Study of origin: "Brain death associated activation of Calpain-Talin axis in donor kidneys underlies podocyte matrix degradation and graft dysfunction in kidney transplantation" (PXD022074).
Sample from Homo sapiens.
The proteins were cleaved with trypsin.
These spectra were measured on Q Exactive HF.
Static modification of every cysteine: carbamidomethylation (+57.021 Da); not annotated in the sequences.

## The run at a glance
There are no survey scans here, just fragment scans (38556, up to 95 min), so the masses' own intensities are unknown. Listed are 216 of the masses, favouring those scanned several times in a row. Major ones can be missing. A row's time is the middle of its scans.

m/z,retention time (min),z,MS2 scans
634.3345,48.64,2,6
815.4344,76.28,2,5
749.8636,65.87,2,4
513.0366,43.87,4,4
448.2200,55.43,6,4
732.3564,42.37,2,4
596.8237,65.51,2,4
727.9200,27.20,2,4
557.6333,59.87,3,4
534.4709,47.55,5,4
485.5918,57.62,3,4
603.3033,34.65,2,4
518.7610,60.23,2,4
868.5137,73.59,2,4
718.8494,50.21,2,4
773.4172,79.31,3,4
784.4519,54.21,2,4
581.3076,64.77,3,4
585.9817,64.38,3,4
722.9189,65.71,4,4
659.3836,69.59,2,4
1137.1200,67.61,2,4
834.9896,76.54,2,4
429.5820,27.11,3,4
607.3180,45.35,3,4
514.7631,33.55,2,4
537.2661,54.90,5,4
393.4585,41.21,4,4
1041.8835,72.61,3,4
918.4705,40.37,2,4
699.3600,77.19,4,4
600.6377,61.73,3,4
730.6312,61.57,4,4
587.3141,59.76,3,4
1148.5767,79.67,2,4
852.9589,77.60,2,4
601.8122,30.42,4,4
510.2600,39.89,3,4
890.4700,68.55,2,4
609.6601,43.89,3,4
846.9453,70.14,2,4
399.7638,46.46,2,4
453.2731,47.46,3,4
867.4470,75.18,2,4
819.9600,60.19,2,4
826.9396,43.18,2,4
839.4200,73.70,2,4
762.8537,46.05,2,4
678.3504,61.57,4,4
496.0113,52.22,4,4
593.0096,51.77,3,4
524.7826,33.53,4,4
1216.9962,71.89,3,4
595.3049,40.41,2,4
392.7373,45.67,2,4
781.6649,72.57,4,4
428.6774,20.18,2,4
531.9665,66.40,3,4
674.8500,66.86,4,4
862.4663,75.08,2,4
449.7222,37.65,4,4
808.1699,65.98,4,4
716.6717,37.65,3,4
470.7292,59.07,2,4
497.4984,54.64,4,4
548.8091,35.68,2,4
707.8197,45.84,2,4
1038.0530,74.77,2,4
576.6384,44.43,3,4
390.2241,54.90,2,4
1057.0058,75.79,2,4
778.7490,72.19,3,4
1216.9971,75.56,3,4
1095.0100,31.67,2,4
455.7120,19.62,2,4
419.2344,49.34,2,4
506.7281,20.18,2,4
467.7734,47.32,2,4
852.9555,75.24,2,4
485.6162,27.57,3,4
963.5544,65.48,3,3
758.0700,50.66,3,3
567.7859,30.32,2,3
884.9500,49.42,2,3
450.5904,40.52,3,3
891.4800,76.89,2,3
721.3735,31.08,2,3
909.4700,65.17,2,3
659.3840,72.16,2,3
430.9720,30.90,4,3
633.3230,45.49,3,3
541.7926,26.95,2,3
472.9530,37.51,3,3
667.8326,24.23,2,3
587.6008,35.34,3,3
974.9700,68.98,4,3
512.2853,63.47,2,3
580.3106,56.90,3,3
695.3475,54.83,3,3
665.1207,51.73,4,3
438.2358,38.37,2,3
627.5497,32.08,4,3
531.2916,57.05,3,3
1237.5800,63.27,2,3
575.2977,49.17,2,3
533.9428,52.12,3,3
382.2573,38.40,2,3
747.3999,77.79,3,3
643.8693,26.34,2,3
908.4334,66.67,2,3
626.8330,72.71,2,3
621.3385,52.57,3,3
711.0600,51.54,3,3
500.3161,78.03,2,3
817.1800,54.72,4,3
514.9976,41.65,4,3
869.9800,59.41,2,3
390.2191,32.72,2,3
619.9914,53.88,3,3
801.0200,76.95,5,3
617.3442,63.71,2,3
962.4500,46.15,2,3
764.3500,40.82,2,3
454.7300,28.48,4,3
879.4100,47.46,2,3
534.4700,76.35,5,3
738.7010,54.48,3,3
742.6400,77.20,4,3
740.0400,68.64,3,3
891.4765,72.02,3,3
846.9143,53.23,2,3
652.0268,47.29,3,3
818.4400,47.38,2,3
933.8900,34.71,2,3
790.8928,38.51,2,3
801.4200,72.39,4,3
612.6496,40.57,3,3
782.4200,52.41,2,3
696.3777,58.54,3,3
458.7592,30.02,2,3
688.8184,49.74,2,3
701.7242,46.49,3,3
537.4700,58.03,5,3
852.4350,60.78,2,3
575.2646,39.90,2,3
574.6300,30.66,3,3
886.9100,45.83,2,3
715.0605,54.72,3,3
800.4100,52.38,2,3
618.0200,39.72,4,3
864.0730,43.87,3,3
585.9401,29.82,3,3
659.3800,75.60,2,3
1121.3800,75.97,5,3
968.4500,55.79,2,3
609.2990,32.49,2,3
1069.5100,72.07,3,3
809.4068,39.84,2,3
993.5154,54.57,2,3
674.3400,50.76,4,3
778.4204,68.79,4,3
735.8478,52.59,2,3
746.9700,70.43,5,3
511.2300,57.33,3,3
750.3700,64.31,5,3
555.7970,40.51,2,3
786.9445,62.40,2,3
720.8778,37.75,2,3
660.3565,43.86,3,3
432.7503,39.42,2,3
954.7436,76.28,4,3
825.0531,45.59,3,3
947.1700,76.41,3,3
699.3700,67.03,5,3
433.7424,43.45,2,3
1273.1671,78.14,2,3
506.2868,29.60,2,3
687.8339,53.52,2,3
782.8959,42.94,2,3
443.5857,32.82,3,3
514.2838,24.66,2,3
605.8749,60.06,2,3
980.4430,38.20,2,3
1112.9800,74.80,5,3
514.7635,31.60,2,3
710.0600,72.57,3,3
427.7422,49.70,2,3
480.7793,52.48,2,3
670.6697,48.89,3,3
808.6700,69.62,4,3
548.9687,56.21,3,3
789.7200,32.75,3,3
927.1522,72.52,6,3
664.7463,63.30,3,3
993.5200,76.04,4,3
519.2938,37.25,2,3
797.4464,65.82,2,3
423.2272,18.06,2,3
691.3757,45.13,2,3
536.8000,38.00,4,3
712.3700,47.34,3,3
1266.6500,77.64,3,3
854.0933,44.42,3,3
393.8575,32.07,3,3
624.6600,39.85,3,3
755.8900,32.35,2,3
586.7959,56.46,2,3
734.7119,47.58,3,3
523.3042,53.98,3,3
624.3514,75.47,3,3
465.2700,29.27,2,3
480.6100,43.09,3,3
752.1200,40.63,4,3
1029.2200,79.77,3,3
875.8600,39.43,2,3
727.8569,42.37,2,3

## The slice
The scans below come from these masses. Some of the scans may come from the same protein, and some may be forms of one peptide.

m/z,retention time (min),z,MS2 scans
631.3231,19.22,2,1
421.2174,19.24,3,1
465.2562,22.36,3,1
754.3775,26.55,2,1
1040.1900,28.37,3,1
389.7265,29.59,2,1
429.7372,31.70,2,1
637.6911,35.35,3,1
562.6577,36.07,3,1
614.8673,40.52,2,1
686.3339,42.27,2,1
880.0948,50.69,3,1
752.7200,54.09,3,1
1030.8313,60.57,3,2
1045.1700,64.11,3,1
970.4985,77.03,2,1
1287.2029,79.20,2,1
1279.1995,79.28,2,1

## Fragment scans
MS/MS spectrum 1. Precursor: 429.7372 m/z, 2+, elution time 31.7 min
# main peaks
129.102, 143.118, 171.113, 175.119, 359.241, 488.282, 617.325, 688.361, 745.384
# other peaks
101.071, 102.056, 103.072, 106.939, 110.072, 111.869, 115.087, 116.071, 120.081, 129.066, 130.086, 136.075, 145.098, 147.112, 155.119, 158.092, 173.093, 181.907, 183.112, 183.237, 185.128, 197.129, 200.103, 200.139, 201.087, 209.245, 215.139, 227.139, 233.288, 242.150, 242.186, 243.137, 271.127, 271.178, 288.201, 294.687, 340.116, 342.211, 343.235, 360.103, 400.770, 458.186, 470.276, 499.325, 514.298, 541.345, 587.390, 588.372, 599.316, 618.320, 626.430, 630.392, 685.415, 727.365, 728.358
Interpretation: LGAEEALR
Confidence: confident
Fragment ions: 745.384 y7 | 171.113 b2 | 688.361 y6 | 617.325 y5 | 175.119 y1 | 488.282 y4 | 359.241 y3 | 143.118 a2 | 173.093 AE-CO internal | 599.316 y5-H2O | 242.150 b3 | 201.087 AE internal | 102.056 imm E | 158.092 y1-NH3 | 288.201 y2 | 728.358 y7-NH3 | 101.071 GA-CO internal | 727.365 y7-H2O | 271.178 y2-NH3 | 342.211 y3-NH3 | 129.066 GA internal | 470.276 y4-H2O | 185.128 AL internal

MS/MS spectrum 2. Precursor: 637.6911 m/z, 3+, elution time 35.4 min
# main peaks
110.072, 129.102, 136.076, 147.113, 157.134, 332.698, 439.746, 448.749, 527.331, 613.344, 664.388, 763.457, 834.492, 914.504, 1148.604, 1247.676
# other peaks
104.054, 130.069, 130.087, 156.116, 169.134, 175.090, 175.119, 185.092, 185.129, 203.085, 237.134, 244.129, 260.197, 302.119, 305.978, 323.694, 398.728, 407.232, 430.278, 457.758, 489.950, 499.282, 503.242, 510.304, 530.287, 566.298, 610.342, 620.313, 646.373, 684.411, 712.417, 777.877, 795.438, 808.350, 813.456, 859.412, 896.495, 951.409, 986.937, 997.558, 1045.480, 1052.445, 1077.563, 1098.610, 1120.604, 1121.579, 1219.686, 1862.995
Interpretation: RLQGTGVTTYAVHPGVVR
Confidence: confident
Fragment ions: 527.331 y5 | 110.072 imm H | 136.076 imm Y | 664.388 y6 | 1247.676 b12 | 763.457 y7 | 834.492 y8 | 914.504 b9 | 332.698 y6 2+ | 1148.604 b11 | 613.344 b6 | 448.749 b9-H2O 2+ | 1219.686 a12 | 712.417 b7 | 175.119 y1 | 896.495 b9-H2O | 997.558 y9 | 684.411 a7 | 530.287 b10-H2O 2+ | 430.278 y4 | 813.456 b8 | 510.304 y5-NH3 | 1120.604 a11 | 1077.563 b10 | 1098.610 y10 | 566.298 b11-NH3 2+ | 407.232 b8 2+ | 499.282 y9 2+ | 237.134 VH internal | 457.758 b9 2+

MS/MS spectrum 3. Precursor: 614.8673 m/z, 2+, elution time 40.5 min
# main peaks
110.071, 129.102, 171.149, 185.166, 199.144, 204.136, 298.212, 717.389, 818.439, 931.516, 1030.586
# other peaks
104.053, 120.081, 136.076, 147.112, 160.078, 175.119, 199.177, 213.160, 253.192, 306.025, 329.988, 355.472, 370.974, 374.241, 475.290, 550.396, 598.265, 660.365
Interpretation: VVVITGANTGIGK
Confidence: confident
Fragment ions: 199.144 b2 | 171.149 a2 | 129.102 y1-H2O | 818.439 y9 | 298.212 b3 | 185.166 VI-CO internal | 717.389 y8 | 1030.586 y11 | 931.516 y10 | 204.136 y2 | 660.365 y7 | 147.112 y1 | 213.160 VI internal | 475.290 y5 | 374.241 y4

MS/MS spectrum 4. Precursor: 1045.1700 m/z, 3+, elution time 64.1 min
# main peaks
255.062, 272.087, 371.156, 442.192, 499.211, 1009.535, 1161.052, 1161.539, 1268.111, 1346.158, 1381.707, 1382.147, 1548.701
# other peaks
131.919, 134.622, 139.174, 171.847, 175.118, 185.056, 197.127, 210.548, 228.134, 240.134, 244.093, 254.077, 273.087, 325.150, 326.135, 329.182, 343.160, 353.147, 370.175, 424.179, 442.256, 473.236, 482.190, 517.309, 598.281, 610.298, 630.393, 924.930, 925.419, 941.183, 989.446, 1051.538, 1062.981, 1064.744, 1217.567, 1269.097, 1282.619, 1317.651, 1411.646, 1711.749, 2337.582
Interpretation: (carb)-DNVAGVTLPVFEHYHEGTDSYELTGLAR
Confidence: possible
Fragment ions: 1161.052 y20 2+ | 1268.111 y22 2+ | 1009.535 b10 | 1346.158 y24 2+ | 1548.701 y14 | 1282.619 y12 | 1411.646 y13 | 473.236 PVFE internal | 482.190 b5-H2O | 1217.567 y21 2+ | 1062.981 b19 2+ | 924.930 y16 2+ | 1317.651 y23 2+ | 517.309 y5 | 610.298 PVFEH internal | 175.118 y1 | 989.446 y17 2+ | 329.182 AGVT internal | 228.134 VAG internal | 273.087 b2 | 630.393 y6

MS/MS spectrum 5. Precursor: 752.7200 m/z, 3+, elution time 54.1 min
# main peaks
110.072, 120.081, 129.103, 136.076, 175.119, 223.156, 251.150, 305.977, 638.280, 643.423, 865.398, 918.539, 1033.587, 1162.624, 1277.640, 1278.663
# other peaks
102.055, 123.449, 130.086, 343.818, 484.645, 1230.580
Interpretation: HIEEENLIDEDFQNLKLR selected as M+1
Confidence: confident
Fragment ions: 120.081 imm F | 110.072 imm H | 865.398 b7 | 1277.640 y10 | 223.156 a2 | 251.150 b2 | 175.119 y1 | 638.280 b5 | 1162.624 y9 | 1033.587 y8 | 918.539 y7 | 643.423 y5 | 102.055 imm E

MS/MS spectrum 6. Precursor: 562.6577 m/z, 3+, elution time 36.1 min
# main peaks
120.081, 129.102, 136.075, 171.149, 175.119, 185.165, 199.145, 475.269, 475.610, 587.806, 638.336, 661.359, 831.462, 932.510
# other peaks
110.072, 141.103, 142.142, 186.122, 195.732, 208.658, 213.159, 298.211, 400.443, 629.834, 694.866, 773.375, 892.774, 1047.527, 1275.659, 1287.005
Against scan 3, this peptide measures about 457.23 Da heavier. Recurring here: that scan's b2 and b3. Shifted by that mass: scan 3's y2 to 661.359 (y6 here), y4 to 831.462 (y8 here), y5 to 932.510 (y9 here), y9 to 1275.659 (y13 here).
Interpretation: VVVITGANTGIGKETAR
Confidence: confident
Fragment ions: 199.145 b2 | 171.149 a2 | 638.336 y13 2+ | 661.359 y6 | 185.165 VI-CO internal | 831.462 y8 | 175.119 y1 | 932.510 y9 | 587.806 y12 2+ | 1275.659 y13 | 694.866 y14 2+ | 213.159 VI internal | 298.211 b3 | 629.834 y13-NH3 2+ | 186.122 GK internal

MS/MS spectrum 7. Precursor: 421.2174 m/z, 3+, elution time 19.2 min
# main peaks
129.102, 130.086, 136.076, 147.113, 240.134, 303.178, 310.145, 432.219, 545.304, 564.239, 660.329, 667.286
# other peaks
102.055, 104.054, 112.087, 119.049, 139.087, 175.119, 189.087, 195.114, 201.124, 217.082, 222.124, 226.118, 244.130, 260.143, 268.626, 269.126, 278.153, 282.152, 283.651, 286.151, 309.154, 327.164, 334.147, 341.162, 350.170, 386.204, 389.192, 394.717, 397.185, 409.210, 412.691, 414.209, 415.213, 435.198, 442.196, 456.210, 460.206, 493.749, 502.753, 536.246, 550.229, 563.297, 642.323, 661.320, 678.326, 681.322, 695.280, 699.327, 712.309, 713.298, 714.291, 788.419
Interpretation: EKSEKDLEQR
Confidence: confident
Fragment ions: 660.329 y5 | 303.178 y2 | 432.219 y3 | 545.304 y4 | 240.134 b2-H2O | 415.213 p-H2O 3+ | 502.753 y8 2+ | 286.151 y2-NH3 | 175.119 y1 | 394.717 y6 2+ | 102.055 a1 | 350.170 b6-H2O 2+ | 788.419 y6 | 460.206 SEKD internal | 414.209 y3-H2O | 456.210 b4-H2O | 493.749 y8-H2O 2+ | 699.327 b6-H2O | 327.164 b3-H2O | 386.204 y6-NH3 2+ | 642.323 y5-H2O | 112.087 imm R-NH3

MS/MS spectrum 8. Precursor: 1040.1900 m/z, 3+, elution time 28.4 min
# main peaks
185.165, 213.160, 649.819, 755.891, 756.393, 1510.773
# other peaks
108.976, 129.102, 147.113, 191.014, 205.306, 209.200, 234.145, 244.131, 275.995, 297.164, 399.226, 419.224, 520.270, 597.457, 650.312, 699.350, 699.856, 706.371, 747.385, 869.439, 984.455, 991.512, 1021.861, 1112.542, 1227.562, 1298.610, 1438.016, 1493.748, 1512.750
Interpretation: TSIKIPALSHGDYEITINSLHDFGSSTSK
Confidence: unlikely
Other possibilities: CPVICFNAKDFVRIVLQFFGNDGSWK selected as M+1 (unlikely)
Fragment ions under the best match: 1512.750 b14 | 129.102 y1-H2O | 234.145 y2 | 147.113 y1 | 1493.748 y14

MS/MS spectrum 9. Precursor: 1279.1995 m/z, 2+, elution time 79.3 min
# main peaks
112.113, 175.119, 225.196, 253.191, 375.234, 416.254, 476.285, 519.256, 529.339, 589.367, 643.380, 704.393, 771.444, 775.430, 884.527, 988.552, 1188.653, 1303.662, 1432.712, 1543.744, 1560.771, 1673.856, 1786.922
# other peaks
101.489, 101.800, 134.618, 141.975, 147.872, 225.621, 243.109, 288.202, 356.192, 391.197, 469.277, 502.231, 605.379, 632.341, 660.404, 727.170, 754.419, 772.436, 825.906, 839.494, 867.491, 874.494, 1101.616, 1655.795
Interpretation: (+26)-IIYLNQLLQEDSLNVADLTSLR
Confidence: probable
Fragment ions: 416.254 b3 | 253.191 b2 | 771.444 b6 | 225.196 a2 | 884.527 b7 | 775.430 y7 | 589.367 y5 | 1673.856 y15 | 988.552 y9 | 1303.662 y12 | 1432.712 y13 | 704.393 y6 | 1560.771 y14 | 375.234 y3 | 175.119 y1 | 112.113 a1 | 1188.653 y11 | 643.380 b5 | 529.339 b4 | 476.285 y4 | 1543.744 y14-NH3 | 519.256 YLNQ internal | 1786.922 y16 | 243.109 NQ internal | 1101.616 y10 | 356.192 LNQ internal | 288.202 y2 | 867.491 b7-NH3 | 754.419 b6-NH3 | 874.494 y8 | 391.197 YLN internal | 469.277 LNQL internal

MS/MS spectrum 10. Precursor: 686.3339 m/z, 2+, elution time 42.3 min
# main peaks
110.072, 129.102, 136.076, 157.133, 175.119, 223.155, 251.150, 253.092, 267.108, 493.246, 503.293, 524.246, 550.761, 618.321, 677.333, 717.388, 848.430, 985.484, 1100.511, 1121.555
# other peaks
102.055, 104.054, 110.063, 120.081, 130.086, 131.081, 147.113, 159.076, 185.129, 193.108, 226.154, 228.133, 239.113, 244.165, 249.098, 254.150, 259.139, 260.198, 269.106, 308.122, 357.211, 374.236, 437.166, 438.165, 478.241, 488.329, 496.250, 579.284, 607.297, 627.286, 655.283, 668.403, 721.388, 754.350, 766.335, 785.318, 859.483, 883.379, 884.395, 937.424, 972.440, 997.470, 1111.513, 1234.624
Interpretation: GTLDHMVDQVTR
Confidence: probable
Fragment ions: 110.072 imm H | 848.430 y7 | 717.388 y6 | 503.293 y4 | 618.321 y5 | 493.246 y8 2+ | 985.484 y8 | 677.333 p-H2O 2+ | 1100.511 y9 | 175.119 y1 | 550.761 y9 2+ | 524.246 b5 | 253.092 DH internal | 496.250 a5 | 655.283 b6 | 159.076 b2 | 269.106 HM internal | 254.150 b3-H2O | 244.165 a3 | 259.139 y2-NH3 | 131.081 a2 | 104.054 imm M | 754.350 b7 | 228.133 QV internal | 607.297 y10 2+

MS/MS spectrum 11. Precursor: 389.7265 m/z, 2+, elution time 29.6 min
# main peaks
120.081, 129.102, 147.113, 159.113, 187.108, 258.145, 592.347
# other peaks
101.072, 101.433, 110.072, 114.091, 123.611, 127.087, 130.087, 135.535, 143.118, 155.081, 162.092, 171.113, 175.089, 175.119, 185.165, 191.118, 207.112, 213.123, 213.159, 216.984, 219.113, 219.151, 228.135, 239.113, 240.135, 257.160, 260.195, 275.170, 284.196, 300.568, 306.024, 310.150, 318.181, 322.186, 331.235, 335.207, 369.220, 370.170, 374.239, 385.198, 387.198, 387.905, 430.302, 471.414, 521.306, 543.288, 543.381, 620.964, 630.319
Interpretation: SVAFVQK
Confidence: confident
Fragment ions: 159.113 a2 | 120.081 imm F | 129.102 y1-H2O | 592.347 y5 | 147.113 y1 | 258.145 b3 | 187.108 b2 | 130.087 y1-NH3 | 219.113 AF internal | 228.135 VQ internal | 191.118 AF-CO internal | 374.239 y3 | 275.170 y2 | 257.160 y2-H2O | 318.181 VAF internal | 521.306 y4 | 143.118 VA-CO internal | 387.198 b4-H2O | 240.135 b3-H2O | 101.072 imm Q | 171.113 VA internal

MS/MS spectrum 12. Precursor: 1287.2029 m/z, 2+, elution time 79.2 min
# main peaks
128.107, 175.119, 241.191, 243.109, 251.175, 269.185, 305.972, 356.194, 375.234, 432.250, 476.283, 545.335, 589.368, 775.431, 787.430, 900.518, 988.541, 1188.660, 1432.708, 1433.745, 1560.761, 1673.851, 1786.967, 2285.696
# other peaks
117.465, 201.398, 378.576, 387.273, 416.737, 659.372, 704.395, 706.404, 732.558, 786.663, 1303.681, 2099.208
Against scan 9, the neutral mass is about 16.01 Da heavier. Recurring here: scan 9's y5, y6, y7, y9, y11, y12, y13 and y15. Moved by the same mass: scan 9's b3 to 432.250, b4 to 545.335, b5 to 659.372, b7 to 900.518.
Interpretation: (ac)-IIYLNQLLQEDSLNVADLTSLR
Confidence: probable
Fragment ions: 432.250 b3 | 269.185 b2 | 787.430 b6 | 589.368 y5 | 175.119 y1 | 900.518 b7 | 775.431 y7 | 476.283 y4 | 375.234 y3 | 1432.708 y13 | 241.191 a2 | 988.541 y9 | 1188.660 y11 | 545.335 b4 | 128.107 a1 | 1673.851 y15 | 356.194 LNQ internal | 243.109 NQ internal | 251.175 b2-H2O | 1786.967 y16 | 704.395 y6 | 1303.681 y12 | 659.372 b5

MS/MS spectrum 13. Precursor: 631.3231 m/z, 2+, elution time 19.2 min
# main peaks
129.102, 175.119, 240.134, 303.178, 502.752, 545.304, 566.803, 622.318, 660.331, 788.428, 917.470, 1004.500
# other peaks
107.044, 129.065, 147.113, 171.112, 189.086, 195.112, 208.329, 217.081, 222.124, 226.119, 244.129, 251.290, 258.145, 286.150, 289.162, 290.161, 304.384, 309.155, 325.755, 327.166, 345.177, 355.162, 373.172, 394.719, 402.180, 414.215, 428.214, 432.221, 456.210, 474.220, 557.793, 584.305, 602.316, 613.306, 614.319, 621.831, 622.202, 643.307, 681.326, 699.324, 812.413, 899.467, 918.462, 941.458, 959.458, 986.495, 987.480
The same neutral mass as scan 7, at another charge and at about the same time. Recurring here: that scan's y1, y2, y3, y4, y5, y6, y6 2+ and y8 2+.
Interpretation: EKSEKDLEQR
Confidence: confident
Fragment ions: 622.318 p-H2O 2+ | 1004.500 y8 | 240.134 b2-H2O | 303.178 y2 | 660.331 y5 | 545.304 y4 | 788.428 y6 | 917.470 y7 | 566.803 y9 2+ | 175.119 y1 | 502.752 y8 2+ | 432.221 y3 | 327.166 b3-H2O | 258.145 b2 | 345.177 b3 | 286.150 y2-NH3 | 941.458 b8-H2O | 456.210 b4-H2O | 987.480 y8-NH3 | 986.495 y8-H2O | 394.719 y6 2+ | 355.162 EKD-H2O internal | 602.316 b5 | 244.129 KD internal | 584.305 b5-H2O | 474.220 b4 | 812.413 b7-H2O | 557.793 y9-H2O 2+ | 643.307 y5-NH3 | 373.172 EKD internal | 899.467 y7-H2O | 414.215 y3-H2O | 189.086 SE-CO internal | 217.081 SE internal

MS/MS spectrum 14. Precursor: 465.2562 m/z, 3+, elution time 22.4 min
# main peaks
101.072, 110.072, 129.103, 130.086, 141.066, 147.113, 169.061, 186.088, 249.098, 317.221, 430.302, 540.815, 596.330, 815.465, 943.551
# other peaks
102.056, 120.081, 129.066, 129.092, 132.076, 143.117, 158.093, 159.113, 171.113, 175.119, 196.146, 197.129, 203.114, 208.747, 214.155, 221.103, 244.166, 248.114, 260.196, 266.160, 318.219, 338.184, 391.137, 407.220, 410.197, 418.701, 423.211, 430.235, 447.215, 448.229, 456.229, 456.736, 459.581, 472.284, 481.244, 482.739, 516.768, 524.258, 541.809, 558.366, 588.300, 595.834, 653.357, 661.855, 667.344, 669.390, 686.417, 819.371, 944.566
Interpretation: ANQHKEQQLGLK
Confidence: confident
Fragment ions: 129.103 y1-H2O | 130.086 y1-NH3 | 147.113 y1 | 110.072 imm H | 317.221 y3 | 540.815 y9 2+ | 596.330 y10-NH3 2+ | 101.072 imm Q | 815.465 y7 | 186.088 b2 | 430.302 y4 | 169.061 b2-NH3 | 943.551 y8 | 260.196 y2 | 459.581 p-NH3 3+ | 595.834 y10-H2O 2+ | 661.855 y11 2+ | 472.284 y8 2+ | 143.117 LG-CO internal | 669.390 y6-NH3 | 410.197 b7-NH3 2+ | 158.093 a2 | 159.113 y3 2+ | 266.160 HK internal | 171.113 LG internal | 482.739 b8 2+ | 558.366 y5 | 418.701 b7 2+ | 102.056 imm E | 686.417 y6 | 819.371 b7-NH3 | 653.357 y11-NH3 2+

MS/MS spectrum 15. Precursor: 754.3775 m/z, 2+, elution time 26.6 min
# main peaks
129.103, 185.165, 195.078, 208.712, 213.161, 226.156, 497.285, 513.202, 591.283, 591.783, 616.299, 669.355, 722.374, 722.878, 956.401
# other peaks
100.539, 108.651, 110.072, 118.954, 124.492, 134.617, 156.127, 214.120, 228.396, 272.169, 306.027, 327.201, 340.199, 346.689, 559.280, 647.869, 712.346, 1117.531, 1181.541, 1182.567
Interpretation: IVNPKGEEKPSM(ox)Y
Confidence: probable
Fragment ions: 185.165 a2 | 213.161 b2 | 513.202 y4 | 591.783 y10 2+ iso1 | 591.283 y10 2+ | 722.878 p-CH4SO 2+ iso1 | 722.374 p-CH4SO 2+ | 956.401 y8 | 669.355 PKGEEK internal | 559.280 y10-CH4SO 2+ | 1181.541 y10 | 327.201 b3 | 340.199 NPK internal

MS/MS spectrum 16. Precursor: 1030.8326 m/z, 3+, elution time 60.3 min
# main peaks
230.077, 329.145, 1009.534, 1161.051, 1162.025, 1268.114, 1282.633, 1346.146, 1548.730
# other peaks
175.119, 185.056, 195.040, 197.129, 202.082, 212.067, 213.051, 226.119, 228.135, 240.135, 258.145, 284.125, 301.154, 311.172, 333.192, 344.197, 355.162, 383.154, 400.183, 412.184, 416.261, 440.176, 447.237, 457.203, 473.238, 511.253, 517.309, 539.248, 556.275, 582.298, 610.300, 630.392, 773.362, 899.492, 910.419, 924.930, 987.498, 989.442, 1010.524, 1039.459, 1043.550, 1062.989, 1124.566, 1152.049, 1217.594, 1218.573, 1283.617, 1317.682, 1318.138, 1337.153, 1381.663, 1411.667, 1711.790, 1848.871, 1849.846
Interpretation: DNVAGVTLPVFEHYHEGTDSYELTGLAR
Confidence: confident
Fragment ions: 230.077 b2 | 1161.051 y20 2+ | 329.145 b3 | 1268.114 y22 2+ | 1346.146 y24 2+ | 1548.730 y14 | 1009.534 y9 | 1282.633 y12 | 1381.663 y25 2+ | 440.176 b5-NH3 | 1062.989 y18 2+ | 1217.594 y21 2+ | 457.203 b5 | 1411.667 y13 | 924.930 y16 2+ | 1711.790 y15 | 610.300 PVFEH internal | 301.154 a3 | 213.051 b2-NH3 | 630.392 y6 | 400.183 b4 | 773.362 PVFEHY internal | 202.082 a2 | 212.067 b2-H2O | 1848.871 y16 | 1152.049 y20-H2O 2+ | 258.145 GVT internal | 175.119 y1 | 1124.566 y10 | 240.135 GVT-H2O internal | 556.275 b6 | 473.238 PVFE internal | 228.135 VAG internal | 989.442 y17 2+ | 416.261 y4 | 517.309 y5 | 197.129 PV internal | 539.248 b6-NH3 | 1337.153 y24-H2O 2+ | 383.154 b4-NH3 | 344.197 PVF internal

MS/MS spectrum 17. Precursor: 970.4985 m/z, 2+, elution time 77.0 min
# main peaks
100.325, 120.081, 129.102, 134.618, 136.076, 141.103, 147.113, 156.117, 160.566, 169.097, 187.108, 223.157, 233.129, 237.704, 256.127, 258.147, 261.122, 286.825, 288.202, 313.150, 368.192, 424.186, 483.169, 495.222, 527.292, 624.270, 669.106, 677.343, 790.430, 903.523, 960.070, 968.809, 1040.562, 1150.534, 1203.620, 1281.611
Interpretation: (ac)-AFYAELYHIISSNLEK
Confidence: probable
Fragment ions: 233.129 a2 | 424.186 b3 | 790.430 y7 | 261.122 b2 | 1040.562 y9 | 624.270 b5 | 495.222 b4 | 147.113 y1 | 1203.620 y10 | 120.081 imm F | 677.343 y6 | 129.102 y1-H2O | 903.523 y8 | 258.147 y2-H2O | 136.076 imm Y | 527.292 LYHI internal

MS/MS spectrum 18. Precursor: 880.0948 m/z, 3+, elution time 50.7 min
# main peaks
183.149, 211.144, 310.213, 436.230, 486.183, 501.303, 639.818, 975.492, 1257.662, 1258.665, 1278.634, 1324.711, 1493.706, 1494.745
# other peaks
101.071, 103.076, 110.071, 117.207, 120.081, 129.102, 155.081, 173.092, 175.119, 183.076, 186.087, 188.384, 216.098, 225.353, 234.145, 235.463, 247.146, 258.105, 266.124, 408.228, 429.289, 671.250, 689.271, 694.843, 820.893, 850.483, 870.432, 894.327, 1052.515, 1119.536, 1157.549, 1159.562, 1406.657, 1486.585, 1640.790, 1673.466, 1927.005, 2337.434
Interpretation: EASDTGQPIVFSQPESDEAKAYLR
Confidence: probable
Fragment ions: 1278.634 y11 | 639.818 y11 2+ | 975.492 y17 2+ | 310.213 PIV internal | 1493.706 y13 | 486.183 b5-H2O | 820.893 y14 2+ | 870.432 y15 2+ | 173.092 a2 | 850.483 y7 | 689.271 b7 | 120.081 imm F | 1640.790 y14 | 694.843 y12-H2O 2+ | 175.119 y1 | 101.071 imm Q | 183.076 b2-H2O

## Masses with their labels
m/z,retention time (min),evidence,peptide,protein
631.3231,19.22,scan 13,EKSEKDLEQR,ATP6V1D
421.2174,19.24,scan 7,EKSEKDLEQR,ATP6V1D
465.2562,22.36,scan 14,ANQHKEQQLGLK,COPS7A
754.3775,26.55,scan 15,IVNPKGEEKPSM(ox)Y,PSME2
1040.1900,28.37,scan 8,TSIKIPALSHGDYEITINSLHDFGSSTSK (only a guess),-
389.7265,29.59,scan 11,SVAFVQK,AFMID
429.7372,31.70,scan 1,LGAEEALR,AFMID
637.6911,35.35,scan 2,RLQGTGVTTYAVHPGVVR,RDH12
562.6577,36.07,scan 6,VVVITGANTGIGKETAR,RDH12
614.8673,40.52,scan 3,VVVITGANTGIGK,RDH12
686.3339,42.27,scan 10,GTLDHMVDQVTR,AFMID
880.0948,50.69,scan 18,EASDTGQPIVFSQPESDEAKAYLR,NUBPL
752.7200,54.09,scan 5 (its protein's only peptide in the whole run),HIEEENLIDEDFQNLKLR selected as M+1,MUC13 (rests on one peptide)
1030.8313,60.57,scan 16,DNVAGVTLPVFEHYHEGTDSYELTGLAR,ATP6V1D
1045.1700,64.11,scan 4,(carb)-DNVAGVTLPVFEHYHEGTDSYELTGLAR (only a guess),"ATP6V1D, if the peptide is right"
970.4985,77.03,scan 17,(ac)-AFYAELYHIISSNLEK,PSME2
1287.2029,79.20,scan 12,(ac)-IIYLNQLLQEDSLNVADLTSLR,PSME2
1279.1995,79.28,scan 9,(+26)-IIYLNQLLQEDSLNVADLTSLR,PSME2

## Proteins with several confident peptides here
- Scans 1, 10 and 11: 3 peptides of Kynurenine formamidase (AFMID, Q63HM1). These scans cover residues 36-43 and 132-150 of its 303 residues.
- Scans 2, 3 and 6: 3 peptides of Retinol dehydrogenase 12 (RDH12, Q96NR8). These scans cover residues 41-57 and 217-234 of its 316 residues.
- Scans 7, 13 and 16: 2 peptides of V-type proton ATPase subunit D (ATP6V1D, Q9Y5K8). These scans cover residues 99-126 and 214-223 of its 247 residues. Scan 4 may belong here too.
- Scans 9, 12, 15 and 17: 3 peptides of Proteasome activator complex subunit 2 (PSME2, Q9UL46). These scans cover residues 40-61 and 211-239 of its 239 residues.